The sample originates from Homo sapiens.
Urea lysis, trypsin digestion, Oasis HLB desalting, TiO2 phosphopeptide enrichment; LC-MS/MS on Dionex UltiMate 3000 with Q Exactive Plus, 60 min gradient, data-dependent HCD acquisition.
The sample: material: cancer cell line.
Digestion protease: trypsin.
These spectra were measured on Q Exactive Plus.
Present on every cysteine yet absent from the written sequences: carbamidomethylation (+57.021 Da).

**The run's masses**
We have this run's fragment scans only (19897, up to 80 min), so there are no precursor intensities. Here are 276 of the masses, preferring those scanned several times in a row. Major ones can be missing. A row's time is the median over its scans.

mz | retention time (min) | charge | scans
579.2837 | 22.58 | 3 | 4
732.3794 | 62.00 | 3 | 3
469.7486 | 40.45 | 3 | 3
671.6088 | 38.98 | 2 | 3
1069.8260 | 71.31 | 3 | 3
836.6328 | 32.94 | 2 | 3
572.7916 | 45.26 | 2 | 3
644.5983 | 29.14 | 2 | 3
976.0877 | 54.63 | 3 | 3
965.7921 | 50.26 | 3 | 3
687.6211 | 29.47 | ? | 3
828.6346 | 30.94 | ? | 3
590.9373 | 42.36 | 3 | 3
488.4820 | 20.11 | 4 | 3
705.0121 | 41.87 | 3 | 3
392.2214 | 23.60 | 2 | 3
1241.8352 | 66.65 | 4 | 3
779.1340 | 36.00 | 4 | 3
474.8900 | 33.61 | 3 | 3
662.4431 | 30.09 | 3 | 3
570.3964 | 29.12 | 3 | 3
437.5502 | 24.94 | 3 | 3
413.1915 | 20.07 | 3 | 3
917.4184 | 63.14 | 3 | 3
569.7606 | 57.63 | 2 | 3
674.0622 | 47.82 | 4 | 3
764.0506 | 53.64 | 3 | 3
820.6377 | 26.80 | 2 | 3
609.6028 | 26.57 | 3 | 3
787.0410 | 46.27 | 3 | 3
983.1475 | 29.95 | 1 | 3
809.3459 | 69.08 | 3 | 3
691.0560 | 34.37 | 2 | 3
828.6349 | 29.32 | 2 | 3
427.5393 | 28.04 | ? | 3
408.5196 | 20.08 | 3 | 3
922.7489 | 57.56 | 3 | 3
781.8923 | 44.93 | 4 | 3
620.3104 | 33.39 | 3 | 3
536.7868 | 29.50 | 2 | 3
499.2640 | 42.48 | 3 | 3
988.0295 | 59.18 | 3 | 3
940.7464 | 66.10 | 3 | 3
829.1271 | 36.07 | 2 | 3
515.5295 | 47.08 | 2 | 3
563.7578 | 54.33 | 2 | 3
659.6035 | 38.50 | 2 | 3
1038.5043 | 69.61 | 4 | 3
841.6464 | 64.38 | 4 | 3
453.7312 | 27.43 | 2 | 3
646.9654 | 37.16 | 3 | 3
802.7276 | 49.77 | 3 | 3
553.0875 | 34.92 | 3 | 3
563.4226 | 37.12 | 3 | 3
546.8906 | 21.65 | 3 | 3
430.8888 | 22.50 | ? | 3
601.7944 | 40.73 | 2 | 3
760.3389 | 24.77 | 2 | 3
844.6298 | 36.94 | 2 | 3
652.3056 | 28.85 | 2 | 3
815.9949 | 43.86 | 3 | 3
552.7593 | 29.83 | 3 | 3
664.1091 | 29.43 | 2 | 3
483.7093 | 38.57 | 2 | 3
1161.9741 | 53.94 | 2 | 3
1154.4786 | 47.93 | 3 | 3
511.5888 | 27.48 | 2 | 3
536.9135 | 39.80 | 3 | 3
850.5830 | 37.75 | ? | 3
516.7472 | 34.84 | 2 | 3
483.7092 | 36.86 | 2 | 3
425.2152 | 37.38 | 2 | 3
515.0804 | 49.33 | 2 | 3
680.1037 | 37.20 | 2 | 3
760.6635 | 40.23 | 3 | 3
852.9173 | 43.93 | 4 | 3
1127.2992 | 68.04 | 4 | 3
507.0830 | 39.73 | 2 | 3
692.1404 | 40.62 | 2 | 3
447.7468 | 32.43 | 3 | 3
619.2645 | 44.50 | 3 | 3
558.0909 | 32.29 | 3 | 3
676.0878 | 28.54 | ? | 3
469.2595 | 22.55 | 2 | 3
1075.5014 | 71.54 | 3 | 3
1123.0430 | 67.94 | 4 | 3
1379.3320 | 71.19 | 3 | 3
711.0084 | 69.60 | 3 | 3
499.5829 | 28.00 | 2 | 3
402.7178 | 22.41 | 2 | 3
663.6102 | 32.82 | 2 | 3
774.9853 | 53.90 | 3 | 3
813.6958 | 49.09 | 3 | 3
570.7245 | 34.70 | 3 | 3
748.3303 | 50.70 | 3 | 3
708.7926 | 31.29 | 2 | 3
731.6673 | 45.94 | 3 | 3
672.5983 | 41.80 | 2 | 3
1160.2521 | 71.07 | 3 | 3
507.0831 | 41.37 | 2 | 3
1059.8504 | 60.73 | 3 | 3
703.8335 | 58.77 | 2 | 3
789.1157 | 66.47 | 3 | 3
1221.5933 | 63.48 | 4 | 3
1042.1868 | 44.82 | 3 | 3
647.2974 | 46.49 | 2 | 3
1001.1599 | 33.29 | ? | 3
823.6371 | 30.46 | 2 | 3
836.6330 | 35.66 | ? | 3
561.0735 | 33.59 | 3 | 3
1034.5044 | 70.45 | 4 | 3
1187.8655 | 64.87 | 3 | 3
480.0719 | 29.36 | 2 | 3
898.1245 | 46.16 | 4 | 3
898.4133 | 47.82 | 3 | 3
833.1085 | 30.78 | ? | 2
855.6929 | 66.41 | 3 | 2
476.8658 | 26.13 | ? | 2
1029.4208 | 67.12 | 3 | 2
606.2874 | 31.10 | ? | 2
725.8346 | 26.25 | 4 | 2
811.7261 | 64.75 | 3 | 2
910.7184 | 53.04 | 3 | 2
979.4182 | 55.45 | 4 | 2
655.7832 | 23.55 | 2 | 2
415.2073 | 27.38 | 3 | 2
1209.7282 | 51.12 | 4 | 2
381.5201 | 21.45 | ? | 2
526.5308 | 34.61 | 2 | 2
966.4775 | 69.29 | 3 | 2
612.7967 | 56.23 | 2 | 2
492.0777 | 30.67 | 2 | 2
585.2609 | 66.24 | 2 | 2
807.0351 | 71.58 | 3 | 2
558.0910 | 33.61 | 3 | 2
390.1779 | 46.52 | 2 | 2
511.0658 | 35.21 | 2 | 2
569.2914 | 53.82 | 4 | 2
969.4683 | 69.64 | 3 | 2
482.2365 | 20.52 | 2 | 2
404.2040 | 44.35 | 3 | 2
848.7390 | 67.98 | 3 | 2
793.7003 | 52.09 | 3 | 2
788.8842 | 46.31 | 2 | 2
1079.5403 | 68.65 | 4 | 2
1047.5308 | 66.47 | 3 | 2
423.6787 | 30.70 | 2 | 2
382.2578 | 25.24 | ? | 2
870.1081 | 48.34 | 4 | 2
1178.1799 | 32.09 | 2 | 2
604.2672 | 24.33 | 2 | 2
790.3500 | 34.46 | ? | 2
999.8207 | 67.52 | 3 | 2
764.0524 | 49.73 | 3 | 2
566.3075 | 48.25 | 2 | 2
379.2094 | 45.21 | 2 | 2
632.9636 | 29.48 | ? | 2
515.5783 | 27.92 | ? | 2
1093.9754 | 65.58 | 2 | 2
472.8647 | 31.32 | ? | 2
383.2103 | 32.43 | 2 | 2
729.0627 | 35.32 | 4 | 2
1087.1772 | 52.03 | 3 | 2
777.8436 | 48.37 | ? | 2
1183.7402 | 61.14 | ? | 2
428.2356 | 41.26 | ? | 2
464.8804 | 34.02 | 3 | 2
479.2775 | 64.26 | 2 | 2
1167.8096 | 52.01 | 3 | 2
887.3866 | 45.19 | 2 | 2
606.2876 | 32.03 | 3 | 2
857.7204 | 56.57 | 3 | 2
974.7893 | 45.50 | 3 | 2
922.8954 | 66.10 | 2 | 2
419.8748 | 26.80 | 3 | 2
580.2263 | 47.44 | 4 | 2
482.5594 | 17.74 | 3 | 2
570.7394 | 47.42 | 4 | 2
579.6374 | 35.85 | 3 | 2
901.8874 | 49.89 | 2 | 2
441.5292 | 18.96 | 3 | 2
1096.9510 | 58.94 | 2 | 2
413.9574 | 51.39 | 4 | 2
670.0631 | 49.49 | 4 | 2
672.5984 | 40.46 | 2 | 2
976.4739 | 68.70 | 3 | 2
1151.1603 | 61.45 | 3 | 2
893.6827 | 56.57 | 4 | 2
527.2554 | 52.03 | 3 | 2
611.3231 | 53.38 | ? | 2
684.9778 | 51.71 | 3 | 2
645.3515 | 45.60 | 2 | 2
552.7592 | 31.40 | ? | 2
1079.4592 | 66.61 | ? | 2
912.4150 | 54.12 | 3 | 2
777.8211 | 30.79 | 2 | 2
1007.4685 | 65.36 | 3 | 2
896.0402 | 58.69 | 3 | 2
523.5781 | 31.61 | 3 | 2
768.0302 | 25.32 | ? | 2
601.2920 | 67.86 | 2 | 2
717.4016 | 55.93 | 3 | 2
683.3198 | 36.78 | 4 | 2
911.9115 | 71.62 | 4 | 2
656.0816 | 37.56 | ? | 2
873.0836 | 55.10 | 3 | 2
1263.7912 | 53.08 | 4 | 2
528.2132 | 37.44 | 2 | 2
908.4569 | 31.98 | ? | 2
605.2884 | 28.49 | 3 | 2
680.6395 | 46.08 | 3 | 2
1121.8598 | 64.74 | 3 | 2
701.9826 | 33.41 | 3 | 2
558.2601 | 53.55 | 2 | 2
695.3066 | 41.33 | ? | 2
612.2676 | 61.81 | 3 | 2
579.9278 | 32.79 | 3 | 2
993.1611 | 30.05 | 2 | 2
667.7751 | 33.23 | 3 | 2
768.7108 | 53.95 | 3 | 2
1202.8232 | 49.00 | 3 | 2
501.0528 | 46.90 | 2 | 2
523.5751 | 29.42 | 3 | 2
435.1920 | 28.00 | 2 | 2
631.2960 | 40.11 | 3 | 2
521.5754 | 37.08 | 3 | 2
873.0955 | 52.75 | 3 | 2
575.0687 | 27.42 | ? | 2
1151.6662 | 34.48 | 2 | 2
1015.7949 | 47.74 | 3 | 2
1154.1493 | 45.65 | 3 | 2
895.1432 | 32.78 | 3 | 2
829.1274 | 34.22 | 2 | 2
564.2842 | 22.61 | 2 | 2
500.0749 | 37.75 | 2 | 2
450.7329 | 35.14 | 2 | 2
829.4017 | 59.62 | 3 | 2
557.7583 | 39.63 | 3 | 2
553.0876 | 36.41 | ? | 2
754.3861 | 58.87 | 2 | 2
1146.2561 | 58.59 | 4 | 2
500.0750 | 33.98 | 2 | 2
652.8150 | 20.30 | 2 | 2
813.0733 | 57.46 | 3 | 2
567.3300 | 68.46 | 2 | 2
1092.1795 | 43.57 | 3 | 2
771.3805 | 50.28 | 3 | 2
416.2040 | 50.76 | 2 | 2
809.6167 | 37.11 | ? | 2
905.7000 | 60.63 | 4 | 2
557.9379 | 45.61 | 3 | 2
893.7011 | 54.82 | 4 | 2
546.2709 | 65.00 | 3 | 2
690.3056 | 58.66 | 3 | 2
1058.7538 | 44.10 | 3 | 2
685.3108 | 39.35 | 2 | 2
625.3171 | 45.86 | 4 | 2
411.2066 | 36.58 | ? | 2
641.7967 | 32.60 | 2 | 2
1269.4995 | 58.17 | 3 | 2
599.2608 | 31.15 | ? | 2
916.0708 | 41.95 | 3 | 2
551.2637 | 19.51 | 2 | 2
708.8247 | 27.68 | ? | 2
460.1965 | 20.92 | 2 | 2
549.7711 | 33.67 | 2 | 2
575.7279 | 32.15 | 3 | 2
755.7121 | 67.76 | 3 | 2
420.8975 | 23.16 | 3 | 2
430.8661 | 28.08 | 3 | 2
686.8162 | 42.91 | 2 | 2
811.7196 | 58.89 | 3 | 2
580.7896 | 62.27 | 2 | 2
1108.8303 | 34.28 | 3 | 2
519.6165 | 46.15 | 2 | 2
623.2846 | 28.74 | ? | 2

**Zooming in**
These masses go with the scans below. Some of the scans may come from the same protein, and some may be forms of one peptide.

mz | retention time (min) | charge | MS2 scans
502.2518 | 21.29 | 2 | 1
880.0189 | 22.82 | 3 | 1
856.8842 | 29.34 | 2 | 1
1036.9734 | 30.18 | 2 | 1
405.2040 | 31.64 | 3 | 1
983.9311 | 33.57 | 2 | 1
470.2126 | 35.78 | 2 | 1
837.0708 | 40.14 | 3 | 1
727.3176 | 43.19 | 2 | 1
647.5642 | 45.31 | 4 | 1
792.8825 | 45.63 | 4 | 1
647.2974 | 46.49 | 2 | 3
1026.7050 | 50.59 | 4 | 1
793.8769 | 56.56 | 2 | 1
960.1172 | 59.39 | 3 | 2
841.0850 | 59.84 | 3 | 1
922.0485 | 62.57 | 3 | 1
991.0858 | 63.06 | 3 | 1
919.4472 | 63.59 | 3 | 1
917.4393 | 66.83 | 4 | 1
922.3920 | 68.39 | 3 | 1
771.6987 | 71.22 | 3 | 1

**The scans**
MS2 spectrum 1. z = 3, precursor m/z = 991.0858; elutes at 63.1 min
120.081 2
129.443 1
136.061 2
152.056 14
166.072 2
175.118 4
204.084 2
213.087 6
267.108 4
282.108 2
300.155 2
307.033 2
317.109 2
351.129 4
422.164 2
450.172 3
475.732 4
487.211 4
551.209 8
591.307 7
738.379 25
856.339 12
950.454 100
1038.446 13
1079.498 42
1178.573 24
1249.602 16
Possible identities:
#1 EHNSMWASLSS[Phospho]PDAEAVEPDFSSIER (tentative, 55%)
#2 EHNSMWAS[Phospho]LSSPDAEAVEPDFSSIER (speculative, 20%)
#3 EHNSMWASLS[Phospho]SPDAEAVEPDFSSIER (speculative, 10%)
Assigned peaks for the first candidate: 950.454 = y8; 1079.498 = y9; 738.379 = y6; 1178.573 = y10; 1249.602 = y11; 1038.446 = b9-H2O; 856.339 = b7; 591.307 = y5; 213.087 = int PD; 475.732 = y8 2+; 175.118 = y1; 267.108 = b2; 450.172 = b4-H2O; 120.081 = F immonium; 300.155 = int EAV

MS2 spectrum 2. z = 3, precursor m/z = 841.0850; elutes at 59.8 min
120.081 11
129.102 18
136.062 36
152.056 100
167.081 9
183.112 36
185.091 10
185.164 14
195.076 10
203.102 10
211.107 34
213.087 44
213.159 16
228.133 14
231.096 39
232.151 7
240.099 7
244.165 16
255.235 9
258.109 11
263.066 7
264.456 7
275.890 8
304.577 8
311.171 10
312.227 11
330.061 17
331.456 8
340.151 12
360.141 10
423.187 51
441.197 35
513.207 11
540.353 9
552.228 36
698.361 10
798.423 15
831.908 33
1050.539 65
Possible identities:
#1 [Gln->pyro-Glu]-QVETEEAGVVTTATASVNLKVS[Phospho]PK (fair, 75%)
#2 [Gln->pyro-Glu]-QVETEEAGVVTTATAS[Phospho]VNLKVSPK (speculative, 10%)
Assigned peaks for the first candidate: 423.187 = b4-H2O; 183.112 = a2; 552.228 = b5-H2O; 441.197 = b4; 211.107 = b2; 129.102 = y1-H2O; 244.165 = y2; 798.423 = y15 2+; 228.133 = int AGV; 340.151 = b3; 258.109 = int EAG; 360.141 = int ETE; 698.361 = y13 2+; 540.353 = y5-H3PO4; 240.099 = int EAG-H2O

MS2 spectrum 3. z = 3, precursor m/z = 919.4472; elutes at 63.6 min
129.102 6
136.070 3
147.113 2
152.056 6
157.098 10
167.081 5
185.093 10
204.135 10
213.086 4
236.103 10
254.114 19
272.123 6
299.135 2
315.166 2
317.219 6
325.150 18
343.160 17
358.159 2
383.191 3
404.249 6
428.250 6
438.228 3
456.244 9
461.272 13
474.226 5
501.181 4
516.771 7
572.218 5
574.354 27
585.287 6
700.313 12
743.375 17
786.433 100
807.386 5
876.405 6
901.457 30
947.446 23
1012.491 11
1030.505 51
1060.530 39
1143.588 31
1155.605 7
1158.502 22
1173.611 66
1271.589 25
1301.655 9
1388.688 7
Possible identities:
#1 KYDLESAS[Phospho]AILPSSAIEDPDLGSLGK (good, 90%)
#2 KYDLES[Phospho]ASAILPSSAIEDPDLGSLGK (speculative, 10%)
Assigned peaks for the first candidate: 786.433 = y8; 1173.611 = b11-H3PO4; 1030.505 = y10; 1060.530 = b10-H3PO4; 1143.588 = y11; 901.457 = y9; 574.354 = y6; 1271.589 = b11; 947.446 = b9-H3PO4; 1158.502 = b10; 254.114 = int PSS-H2O; 743.375 = y15 2+; 343.160 = int PSSA; 461.272 = y5; 1012.491 = y10-H2O; 204.135 = y2; 185.093 = int PS; 157.098 = int PS-CO; 1301.655 = y13; 456.244 = int PSSAI; 1388.688 = y14; 317.219 = y3; 129.102 = y1-H2O; 876.405 = b8-H3PO4; 404.249 = y4; 272.123 = int PSS; 585.287 = int PSSAIE; 474.226 = b9-H3PO4 2+; 807.386 = b7; 167.081 = int PS-H2O; 213.086 = int DP; 383.191 = int PDLG; 358.159 = int DLE; 315.166 = int GSLG; 147.113 = y1

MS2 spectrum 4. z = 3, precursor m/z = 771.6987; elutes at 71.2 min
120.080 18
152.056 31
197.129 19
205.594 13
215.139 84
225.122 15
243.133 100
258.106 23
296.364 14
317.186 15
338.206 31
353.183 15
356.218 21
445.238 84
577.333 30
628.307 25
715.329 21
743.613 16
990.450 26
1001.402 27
Possible identities:
#1 ELLVSALQELESSTSNS[Phospho]PSNK (good, 85%)
Assigned peaks: 243.133 = b2; 445.238 = y4; 215.139 = a2; 338.206 = b3-H2O; 1001.402 = y9; 990.450 = y10-H3PO4; 628.307 = y6-H3PO4; 258.106 = int QE; 356.218 = b3; 715.329 = y7-H3PO4; 225.122 = b2-H2O

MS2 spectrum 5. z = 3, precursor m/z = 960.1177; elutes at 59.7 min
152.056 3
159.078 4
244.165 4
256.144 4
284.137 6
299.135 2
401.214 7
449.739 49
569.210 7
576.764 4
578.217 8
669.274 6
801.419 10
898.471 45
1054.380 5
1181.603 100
Possible identities:
#1 RESGSGPS[Phospho]TDTLSAASLPWPPGSSQLGR (speculative, 20%)
#2 RESGS[Phospho]GPSTDTLSAASLPWPPGSSQLGR (speculative, 15%)
#3 RES[Phospho]GSGPSTDTLSAASLPWPPGSSQLGR (speculative, 15%)
#4 RESGSGPST[Phospho]DTLSAASLPWPPGSSQLGR (speculative, 5%)
Assigned peaks for the first candidate: 1181.603 = y11; 449.739 = y9 2+; 898.471 = y9; 801.419 = y8; 578.217 = b11 2+; 569.210 = b11-H2O 2+; 401.214 = y8 2+; 284.137 = int PW; 669.274 = b13-H2O 2+; 1054.380 = b10; 256.144 = int PW-CO; 299.135 = int GSGP

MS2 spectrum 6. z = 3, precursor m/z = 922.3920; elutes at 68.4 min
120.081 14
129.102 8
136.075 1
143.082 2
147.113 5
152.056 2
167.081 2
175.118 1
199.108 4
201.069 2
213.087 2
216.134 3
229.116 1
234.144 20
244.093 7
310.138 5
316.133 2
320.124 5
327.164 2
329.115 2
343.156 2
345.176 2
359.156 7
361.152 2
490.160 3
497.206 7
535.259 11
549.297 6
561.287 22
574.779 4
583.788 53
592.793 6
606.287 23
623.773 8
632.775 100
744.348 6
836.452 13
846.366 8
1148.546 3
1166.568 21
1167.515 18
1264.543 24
Possible identities:
#1 SGVDQMDLFGDM[Oxidation]STPPDLNS[Phospho]PTESK with an M+1 precursor (good, 85%)
Assigned peaks: 632.775 = y11 2+; 583.788 = y11-H3PO4 2+; 1264.543 = y11; 561.287 = y5; 1166.568 = y11-H3PO4; 234.144 = y2; 120.081 = F immonium; 535.259 = y10-H3PO4 2+; 846.366 = b8; 129.102 = y1-H2O; 623.773 = y11-H2O 2+; 244.093 = int DQ; 359.156 = b4; 744.348 = y7-H3PO4; 310.138 = int PPD; 147.113 = y1; 320.124 = int FGD; 199.108 = int TP; 490.160 = int DQMD; 216.134 = a3; 213.087 = int PD; 345.176 = y3-H2O; 229.116 = int DL

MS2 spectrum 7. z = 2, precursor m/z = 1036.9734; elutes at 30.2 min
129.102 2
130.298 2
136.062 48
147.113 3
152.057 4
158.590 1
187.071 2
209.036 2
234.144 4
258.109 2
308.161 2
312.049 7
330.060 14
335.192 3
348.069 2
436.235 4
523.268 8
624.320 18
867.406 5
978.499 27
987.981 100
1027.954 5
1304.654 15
Possible identities:
#1 LGAGEGGEASVS[Phospho]PEKTSTTSK (fair, 70%)
#2 LGAGEGGEAS[Phospho]VSPEKTSTTSK (speculative, 15%)
Assigned peaks for the first candidate: 987.981 = precursor-H3PO4 2+; 978.499 = y9; 624.320 = y6; 1304.654 = y13-H3PO4; 523.268 = y5; 1027.954 = precursor-H2O 2+; 867.406 = y18-H3PO4 2+; 234.144 = y2; 436.235 = y4; 335.192 = y3; 147.113 = y1; 187.071 = int GE; 129.102 = y1-H2O; 258.109 = int AGE

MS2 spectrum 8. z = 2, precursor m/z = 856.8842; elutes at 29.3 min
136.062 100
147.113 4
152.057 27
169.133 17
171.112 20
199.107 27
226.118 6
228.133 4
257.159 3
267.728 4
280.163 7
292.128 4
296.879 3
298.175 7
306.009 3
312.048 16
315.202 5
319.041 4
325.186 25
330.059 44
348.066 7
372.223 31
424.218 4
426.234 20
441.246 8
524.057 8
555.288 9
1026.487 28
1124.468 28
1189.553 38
Possible identities:
#1 TPVQYSQQQNS[Phospho]PQK (firm, 98%)
Assigned peaks: 1189.553 = y10-H3PO4; 372.223 = y3; 1026.487 = y9-H3PO4; 1124.468 = y9; 199.107 = b2; 325.186 = int PVQ; 171.112 = a2; 426.234 = b4; 555.288 = y5-H3PO4; 441.246 = y4-H3PO4; 280.163 = b3-H2O; 298.175 = b3; 226.118 = int PQ; 292.128 = int QY; 147.113 = y1; 228.133 = int VQ; 257.159 = y2-H2O

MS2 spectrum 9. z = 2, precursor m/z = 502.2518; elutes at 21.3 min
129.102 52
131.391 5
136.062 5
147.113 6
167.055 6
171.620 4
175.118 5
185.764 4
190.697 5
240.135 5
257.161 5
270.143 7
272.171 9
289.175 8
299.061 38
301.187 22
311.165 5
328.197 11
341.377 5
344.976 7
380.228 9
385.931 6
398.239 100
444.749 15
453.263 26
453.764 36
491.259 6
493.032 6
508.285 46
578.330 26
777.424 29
Possible identities:
#1 KGAAPT[Phospho]PPGK (firm, 99%)
Assigned peaks: 398.239 = y4; 129.102 = y1-H2O; 508.285 = b6-H3PO4; 777.424 = y9-H3PO4; 578.330 = y6-H3PO4; 453.263 = precursor-H3PO4 2+; 301.187 = y3; 328.197 = b4; 380.228 = y4-H2O; 147.113 = y1; 257.161 = b3; 240.135 = b3-NH3

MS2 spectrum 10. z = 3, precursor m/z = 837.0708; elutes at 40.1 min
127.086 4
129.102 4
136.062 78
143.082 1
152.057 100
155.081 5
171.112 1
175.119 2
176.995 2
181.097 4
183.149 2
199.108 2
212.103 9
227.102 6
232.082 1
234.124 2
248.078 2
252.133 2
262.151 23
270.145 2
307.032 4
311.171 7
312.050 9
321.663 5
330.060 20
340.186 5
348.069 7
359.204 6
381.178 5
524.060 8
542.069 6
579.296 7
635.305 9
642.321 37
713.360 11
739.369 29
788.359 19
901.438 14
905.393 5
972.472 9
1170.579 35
Possible identities:
#1 IPEPES[Phospho]PAKPNVPTASTAPPADSR (good, 90%)
Assigned peaks: 642.321 = y6; 1170.579 = y12; 262.151 = y2; 901.438 = y9; 713.360 = y7; 635.305 = b6-H3PO4; 972.472 = y10; 311.171 = int PNV; 321.663 = y6 2+; 381.178 = int PPAD; 340.186 = b3; 175.119 = y1; 183.149 = a2; 252.133 = int PTA-H2O; 270.145 = int PTA

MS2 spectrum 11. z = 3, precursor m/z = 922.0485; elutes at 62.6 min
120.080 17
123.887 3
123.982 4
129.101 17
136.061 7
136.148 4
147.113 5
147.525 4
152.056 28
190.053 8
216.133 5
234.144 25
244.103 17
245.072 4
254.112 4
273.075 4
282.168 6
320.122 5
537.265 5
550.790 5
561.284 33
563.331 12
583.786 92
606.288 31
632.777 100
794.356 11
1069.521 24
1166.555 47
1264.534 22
Possible identities:
#1 SGVDQM[Oxidation]DLFGDMSTPPDLNS[Phospho]PTESK (speculative, 30%)
#2 SGVDQMDLFGDM[Oxidation]STPPDLNS[Phospho]PTESK (speculative, 25%)
Assigned peaks for the first candidate: 632.777 = y11 2+; 583.786 = y11-H3PO4 2+; 1166.555 = y11-H3PO4; 561.284 = y5; 234.144 = y2; 1069.521 = y10-H3PO4; 1264.534 = y11; 120.080 = F immonium; 129.101 = y1-H2O; 320.122 = int FGD; 147.113 = y1; 537.265 = int PPDLN; 216.133 = a3

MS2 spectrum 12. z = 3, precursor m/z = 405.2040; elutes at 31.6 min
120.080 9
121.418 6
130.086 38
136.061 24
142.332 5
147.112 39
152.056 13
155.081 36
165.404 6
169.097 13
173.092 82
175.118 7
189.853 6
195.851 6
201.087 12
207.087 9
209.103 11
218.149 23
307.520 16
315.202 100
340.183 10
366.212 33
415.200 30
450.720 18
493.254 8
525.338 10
Possible identities:
#1 AELAHS[Phospho]PLPAK (firm, 99%)
Assigned peaks: 315.202 = y3; 173.092 = a2; 147.112 = y1; 130.086 = y1-NH3; 366.212 = y7-H3PO4 2+; 415.200 = y7 2+; 218.149 = y2; 450.720 = y8 2+; 169.097 = int PA; 201.087 = b2; 209.103 = int AH; 525.338 = y5

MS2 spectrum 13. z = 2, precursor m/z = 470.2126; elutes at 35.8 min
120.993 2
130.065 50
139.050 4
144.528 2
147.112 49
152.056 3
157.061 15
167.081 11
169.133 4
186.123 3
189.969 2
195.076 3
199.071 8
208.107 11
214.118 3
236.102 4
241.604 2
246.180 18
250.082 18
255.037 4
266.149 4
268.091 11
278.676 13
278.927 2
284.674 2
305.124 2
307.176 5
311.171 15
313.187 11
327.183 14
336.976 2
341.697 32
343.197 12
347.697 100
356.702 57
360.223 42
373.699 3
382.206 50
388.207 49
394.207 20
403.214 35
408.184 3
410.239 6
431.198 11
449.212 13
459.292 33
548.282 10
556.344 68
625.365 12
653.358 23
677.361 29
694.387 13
Possible identities:
#1 [Acetyl]-SSS[Phospho]PVNVK (firm, 98%)
Assigned peaks: 556.344 = y5; 356.702 = y7-H3PO4 2+; 147.112 = y1; 360.223 = y3; 459.292 = y4; 246.180 = y2; 311.171 = int PVN; 278.676 = y5 2+; 625.365 = y6-H3PO4; 343.197 = y3-NH3; 313.187 = y6-H3PO4 2+; 199.071 = b2-H2O; 410.239 = int PVNV

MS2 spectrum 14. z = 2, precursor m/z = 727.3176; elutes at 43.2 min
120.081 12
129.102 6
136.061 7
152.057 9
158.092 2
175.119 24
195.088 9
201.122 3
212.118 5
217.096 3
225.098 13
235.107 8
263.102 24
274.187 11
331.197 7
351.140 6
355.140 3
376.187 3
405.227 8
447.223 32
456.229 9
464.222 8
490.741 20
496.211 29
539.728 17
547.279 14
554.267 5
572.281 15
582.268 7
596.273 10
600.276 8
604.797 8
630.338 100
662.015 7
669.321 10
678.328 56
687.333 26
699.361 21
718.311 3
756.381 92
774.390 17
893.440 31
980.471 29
Possible identities:
#1 FDLSHGS[Phospho]PQMVR (firm, 99%)
Assigned peaks: 630.338 = y5; 756.381 = y7-H3PO4; 678.328 = precursor-H3PO4 2+; 447.223 = y8-H3PO4 2+; 893.440 = y8-H3PO4; 496.211 = y8 2+; 980.471 = y9-H3PO4; 175.119 = y1; 263.102 = b2; 699.361 = y6-H3PO4; 490.741 = y9-H3PO4 2+; 539.728 = y9 2+; 572.281 = a5; 547.279 = y10-H3PO4 2+; 225.098 = int SH; 120.081 = F immonium; 274.187 = y2; 596.273 = y10 2+; 456.229 = int PQMV; 195.088 = int HG; 604.797 = y11-H3PO4 2+; 600.276 = b5; 405.227 = y3; 235.107 = a2; 582.268 = b5-H2O; 718.311 = precursor-H2O 2+; 376.187 = b3; 201.122 = int LS; 158.092 = y1-NH3

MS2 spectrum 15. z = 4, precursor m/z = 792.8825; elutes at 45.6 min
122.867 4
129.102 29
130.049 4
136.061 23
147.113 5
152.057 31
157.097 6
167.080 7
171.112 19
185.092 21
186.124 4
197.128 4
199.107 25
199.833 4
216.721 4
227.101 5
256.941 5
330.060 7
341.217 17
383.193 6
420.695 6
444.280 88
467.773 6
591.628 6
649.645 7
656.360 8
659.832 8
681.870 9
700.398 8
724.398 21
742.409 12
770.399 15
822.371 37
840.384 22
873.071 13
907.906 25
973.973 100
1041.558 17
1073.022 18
Possible identities:
#1 KGS[Phospho]LSSVTPSPTPENEDLHAATVNPDPSLK (speculative, 30%)
#2 KGSLSS[Phospho]VTPSPTPENEDLHAATVNPDPSLK (speculative, 25%)
#3 KGSLS[Phospho]SVTPSPTPENEDLHAATVNPDPSLK (speculative, 25%)
#4 KGSLSSVT[Phospho]PSPTPENEDLHAATVNPDPSLK (speculative, 10%)
Assigned peaks for the first candidate: 973.973 = y18 2+; 444.280 = y4; 822.371 = b8-H2O; 129.102 = y1-H2O; 199.107 = int TP; 840.384 = b8; 185.092 = int PS; 171.112 = int TP-CO; 1073.022 = y20 2+; 1041.558 = y10; 770.399 = y7; 742.409 = b8-H3PO4; 681.870 = y13 2+; 656.360 = y6; 167.080 = int PS-H2O; 649.645 = y18 3+; 157.097 = int PS-CO; 420.695 = b8 2+; 383.193 = int TPSP; 227.101 = int PE; 147.113 = y1; 186.124 = b2

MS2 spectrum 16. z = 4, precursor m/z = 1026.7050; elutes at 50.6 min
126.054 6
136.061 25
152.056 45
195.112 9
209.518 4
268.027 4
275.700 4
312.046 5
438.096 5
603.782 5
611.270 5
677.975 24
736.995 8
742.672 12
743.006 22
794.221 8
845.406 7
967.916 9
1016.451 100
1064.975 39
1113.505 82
Possible identities:
#1 APSQSES[Phospho]EPEKAPLCSVPPPPPSAFAEMGSDHTQSSASK with an M+1 precursor (speculative, 15%)
#2 APS[Phospho]QSESEPEKAPLCSVPPPPPSAFAEMGSDHTQSSASK with an M+1 precursor (speculative, 15%)
#3 APSQS[Phospho]ESEPEKAPLCSVPPPPPSAFAEMGSDHTQSSASK with an M+1 precursor (speculative, 15%)
#4 APSQSESEPEKAPLCS[Phospho]VPPPPPSAFAEMGSDHTQSSASK with an M+1 precursor (speculative, 10%)
Assigned peaks for the first candidate: 1016.451 = y20 2+; 1113.505 = y22 2+; 1064.975 = y21 2+; 677.975 = y20 3+; 743.006 = y22 3+ M+1; 742.672 = y22 3+; 195.112 = int PP; 845.406 = y8

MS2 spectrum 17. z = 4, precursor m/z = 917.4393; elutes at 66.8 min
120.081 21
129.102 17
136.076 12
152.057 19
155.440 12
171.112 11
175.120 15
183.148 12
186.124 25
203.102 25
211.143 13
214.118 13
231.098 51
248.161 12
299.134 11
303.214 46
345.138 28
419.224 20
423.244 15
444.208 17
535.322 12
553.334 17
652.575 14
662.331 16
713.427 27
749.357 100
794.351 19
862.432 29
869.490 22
Possible identities:
#1 TENVFVDEPLIHATTYIPLMDNADSS[Phospho]PVVDKR (tentative, 50%)
#2 TENVFVDEPLIHATTYIPLMDNADS[Phospho]SPVVDKR (speculative, 10%)
Assigned peaks for the first candidate: 231.098 = b2; 303.214 = y2; 862.432 = y7-H2O; 345.138 = b3; 713.427 = y6; 203.102 = a2; 186.124 = int NV-CO; 869.490 = y8-H3PO4; 120.081 = F immonium; 444.208 = b4; 175.120 = y1; 214.118 = int NV; 211.143 = int PL; 183.148 = int PL-CO; 136.076 = Y immonium

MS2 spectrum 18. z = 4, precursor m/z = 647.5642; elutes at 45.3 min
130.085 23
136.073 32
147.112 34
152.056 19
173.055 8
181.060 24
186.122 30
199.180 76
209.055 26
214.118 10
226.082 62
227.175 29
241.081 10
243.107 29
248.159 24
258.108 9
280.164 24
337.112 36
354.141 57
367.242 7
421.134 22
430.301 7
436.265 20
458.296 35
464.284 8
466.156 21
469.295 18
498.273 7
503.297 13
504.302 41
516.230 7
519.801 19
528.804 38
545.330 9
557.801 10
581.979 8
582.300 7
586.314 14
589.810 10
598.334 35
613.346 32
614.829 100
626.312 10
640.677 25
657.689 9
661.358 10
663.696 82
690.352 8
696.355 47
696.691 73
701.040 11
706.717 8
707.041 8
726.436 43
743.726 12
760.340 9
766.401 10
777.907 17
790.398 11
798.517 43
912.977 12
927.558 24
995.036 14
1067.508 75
Possible identities:
#1 ENQEPLRS[Phospho]PEVGDEEALRPLTK (good, 90%)
Assigned peaks: 614.829 = y11 2+; 696.691 = y18 3+ M+1; 226.082 = b2-H2O; 354.141 = b3-H2O; 696.355 = y18 3+; 798.517 = y7; 528.804 = y9 2+; 458.296 = y4; 147.112 = y1; 248.159 = y2; 927.558 = y8; 130.085 = y1-NH3; 519.801 = y9-H2O 2+; 586.314 = y10 2+; 995.036 = y18-H3PO4 2+; 626.312 = y16 3+; 760.340 = int PLRS[Phospho]PE; 464.284 = y8 2+; 367.242 = int PLR

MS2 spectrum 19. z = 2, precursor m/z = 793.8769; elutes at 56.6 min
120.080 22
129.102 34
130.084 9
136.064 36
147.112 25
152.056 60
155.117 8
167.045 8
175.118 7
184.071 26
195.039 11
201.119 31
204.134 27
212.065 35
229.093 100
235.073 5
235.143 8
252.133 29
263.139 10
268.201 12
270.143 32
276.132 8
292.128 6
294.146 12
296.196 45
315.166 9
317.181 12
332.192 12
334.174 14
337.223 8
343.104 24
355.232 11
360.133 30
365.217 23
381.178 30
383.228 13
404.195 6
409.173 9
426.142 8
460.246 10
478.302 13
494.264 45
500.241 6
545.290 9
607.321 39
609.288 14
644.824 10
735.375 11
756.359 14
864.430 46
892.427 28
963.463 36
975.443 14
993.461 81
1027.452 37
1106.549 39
Possible identities:
#1 ISS[Phospho]LLEEQFQQGK (good, 85%)
#2 IS[Phospho]SLLEEQFQQGK (speculative, 10%)
Assigned peaks for the first candidate: 993.461 = y8; 864.430 = y7; 607.321 = y5; 1106.549 = y9; 129.102 = y1-H2O; 270.143 = b3-H3PO4; 204.134 = y2; 147.112 = y1; 120.080 = F immonium; 975.443 = y8-H2O; 383.228 = b4-H3PO4; 332.192 = y3; 735.375 = y6; 644.824 = y11-H3PO4 2+; 460.246 = y4; 315.166 = y3-NH3; 130.084 = y1-NH3; 404.195 = int QFQ

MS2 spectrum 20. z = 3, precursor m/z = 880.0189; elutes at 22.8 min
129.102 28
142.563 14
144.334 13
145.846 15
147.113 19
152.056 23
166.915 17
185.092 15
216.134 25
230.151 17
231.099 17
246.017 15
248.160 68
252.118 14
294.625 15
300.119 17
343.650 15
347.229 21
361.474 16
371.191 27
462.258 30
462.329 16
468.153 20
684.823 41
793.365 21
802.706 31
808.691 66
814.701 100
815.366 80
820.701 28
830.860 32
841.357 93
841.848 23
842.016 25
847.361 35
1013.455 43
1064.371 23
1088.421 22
Possible identities:
#1 ETS[Phospho]VSKEDTDHEEKAS[Phospho]NEDVTK (tentative, 40%)
#2 ETSVS[Phospho]KEDTDHEEKAS[Phospho]NEDVTK (tentative, 40%)
#3 ET[Phospho]SVSKEDTDHEEKAS[Phospho]NEDVTK (speculative, 5%)
Assigned peaks for the first candidate: 248.160 = y2; 684.823 = y12-H3PO4 2+; 847.361 = precursor-H3PO4 3+; 462.258 = y4; 129.102 = y1-H2O; 841.848 = y14 2+; 347.229 = y3; 147.113 = y1; 231.099 = b2; 300.119 = b3-H3PO4; 230.151 = y2-H2O

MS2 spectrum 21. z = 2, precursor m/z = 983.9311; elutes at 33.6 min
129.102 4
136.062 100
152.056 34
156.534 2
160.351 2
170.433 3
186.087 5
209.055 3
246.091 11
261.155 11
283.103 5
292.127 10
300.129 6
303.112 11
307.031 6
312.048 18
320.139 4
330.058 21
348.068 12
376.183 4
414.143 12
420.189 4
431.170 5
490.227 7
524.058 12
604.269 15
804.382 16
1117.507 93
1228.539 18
Possible identities:
#1 MNGQYQQPTDSLNNDNK (firm, 99%)
Assigned peaks: 1117.507 = y10; 1228.539 = y11-NH3; 804.382 = y7; 604.269 = y5; 414.143 = b4-NH3; 261.155 = y2; 303.112 = b3; 246.091 = b2; 292.127 = int QY; 490.227 = y4; 300.129 = int NGQ; 431.170 = b4; 186.087 = int GQ; 376.183 = y3; 129.102 = y1-H2O; 420.189 = int QYQ

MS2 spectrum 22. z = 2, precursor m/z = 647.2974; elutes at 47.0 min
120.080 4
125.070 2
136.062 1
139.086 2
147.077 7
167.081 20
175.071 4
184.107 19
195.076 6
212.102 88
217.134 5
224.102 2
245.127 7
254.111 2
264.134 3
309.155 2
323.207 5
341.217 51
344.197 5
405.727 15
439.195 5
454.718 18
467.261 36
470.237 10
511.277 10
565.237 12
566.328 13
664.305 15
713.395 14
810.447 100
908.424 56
Possible identities:
#1 SSPNPFVGS[Phospho]PPK (firm, 99%)
Assigned peaks: 810.447 = y8-H3PO4; 212.102 = int PN; 908.424 = y8; 341.217 = y3; 467.261 = y5-H3PO4; 184.107 = int PN-CO; 454.718 = y8 2+; 664.305 = y6; 405.727 = y8-H3PO4 2+; 713.395 = y7-H3PO4; 566.328 = y6-H3PO4; 565.237 = y5; 511.277 = y10-H3PO4 2+; 147.077 = a2; 245.127 = int PF; 344.197 = int PFV; 323.207 = y3-H2O; 217.134 = int PF-CO; 175.071 = b2; 120.080 = F immonium; 254.111 = b3-H2O; 309.155 = int PNP

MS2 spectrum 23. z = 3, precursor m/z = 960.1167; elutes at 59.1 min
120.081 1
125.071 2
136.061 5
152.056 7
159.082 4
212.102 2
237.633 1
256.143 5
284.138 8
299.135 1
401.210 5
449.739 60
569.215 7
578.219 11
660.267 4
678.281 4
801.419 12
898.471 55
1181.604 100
Possible identities:
#1 RESGS[Phospho]GPSTDTLSAASLPWPPGSSQLGR (speculative, 15%)
#2 RESGSGPS[Phospho]TDTLSAASLPWPPGSSQLGR (speculative, 15%)
#3 RES[Phospho]GSGPSTDTLSAASLPWPPGSSQLGR (speculative, 10%)
#4 RESGSGPST[Phospho]DTLSAASLPWPPGSSQLGR (speculative, 10%)
Assigned peaks for the first candidate: 1181.604 = y11; 449.739 = y9 2+; 898.471 = y9; 801.419 = y8; 578.219 = b11 2+; 284.138 = int PW; 569.215 = b11-H2O 2+; 256.143 = int PW-CO; 401.210 = y8 2+; 678.281 = b13 2+

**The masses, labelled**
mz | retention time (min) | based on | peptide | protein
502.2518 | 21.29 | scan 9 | KGAAPT[Phospho]PPGK | TCOF1
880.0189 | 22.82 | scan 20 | ETS[Phospho]VSKEDTDHEEKAS[Phospho]NEDVTK (site uncertain) | PSIP1
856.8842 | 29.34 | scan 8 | TPVQYSQQQNS[Phospho]PQK | MKI67
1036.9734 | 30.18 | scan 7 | LGAGEGGEASVS[Phospho]PEKTSTTSK (site uncertain) | TCOF1
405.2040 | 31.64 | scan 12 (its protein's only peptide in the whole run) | AELAHS[Phospho]PLPAK | MXRA8 (rests on one peptide)
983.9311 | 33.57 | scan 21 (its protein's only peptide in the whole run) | MNGQYQQPTDSLNNDNK | USP22 (rests on one peptide)
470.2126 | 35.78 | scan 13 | [Acetyl]-SSS[Phospho]PVNVK | HNRNPU
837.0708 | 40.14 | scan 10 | IPEPES[Phospho]PAKPNVPTASTAPPADSR | PPP1R12C
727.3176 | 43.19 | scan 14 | FDLSHGS[Phospho]PQMVR | KSR1
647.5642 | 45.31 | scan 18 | ENQEPLRS[Phospho]PEVGDEEALRPLTK | NES
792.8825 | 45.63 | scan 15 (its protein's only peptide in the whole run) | KGS[Phospho]LSSVTPSPTPENEDLHAATVNPDPSLK (site uncertain) | APBB2 (rests on one peptide)
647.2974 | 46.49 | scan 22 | SSPNPFVGS[Phospho]PPK | DAB2
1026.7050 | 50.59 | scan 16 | APSQSES[Phospho]EPEKAPLCSVPPPPPSAFAEMGSDHTQSSASK with an M+1 precursor (only a guess) | MPDZ, if the peptide is right
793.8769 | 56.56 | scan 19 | ISS[Phospho]LLEEQFQQGK (site uncertain) | RPS8
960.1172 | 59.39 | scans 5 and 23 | RESGSGPS[Phospho]TDTLSAASLPWPPGSSQLGR (only a guess) | KSR1, if the peptide is right
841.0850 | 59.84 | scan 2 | [Gln->pyro-Glu]-QVETEEAGVVTTATASVNLKVS[Phospho]PK (site uncertain) | PSIP1
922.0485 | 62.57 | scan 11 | SGVDQM[Oxidation]DLFGDMSTPPDLNS[Phospho]PTESK (only a guess) | DAB2, if the peptide is right
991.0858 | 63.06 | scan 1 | EHNSMWASLSS[Phospho]PDAEAVEPDFSSIER (site uncertain) | INF2
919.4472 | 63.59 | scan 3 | KYDLESAS[Phospho]AILPSSAIEDPDLGSLGK (site uncertain) | RAB11FIP5
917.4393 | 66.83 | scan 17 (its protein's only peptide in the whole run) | TENVFVDEPLIHATTYIPLMDNADSS[Phospho]PVVDKR (only a guess) | KTN1, if the peptide is right (rests on one peptide)
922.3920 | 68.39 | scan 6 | SGVDQMDLFGDM[Oxidation]STPPDLNS[Phospho]PTESK with an M+1 precursor | DAB2
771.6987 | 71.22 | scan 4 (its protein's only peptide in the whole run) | ELLVSALQELESSTSNS[Phospho]PSNK | COG1 (rests on one peptide)

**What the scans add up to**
- Scans 2 and 20: 2 peptides of PC4 and SFRS1-interacting protein (PSIP1, O75475). These scans cover residues 114-135 and 156-179 of its 530 residues.
- Scans 6 and 22: 2 peptides of Disabled homolog 2 (DAB2, P98082). These scans cover residues 208-232 and 393-404 of its 770 residues. Scan 11 may belong here too.
- Scans 7 and 9: 2 peptides of Treacle protein (TCOF1, Q13428). These scans cover residues 909-918 and 1367-1387 of its 1488 residues.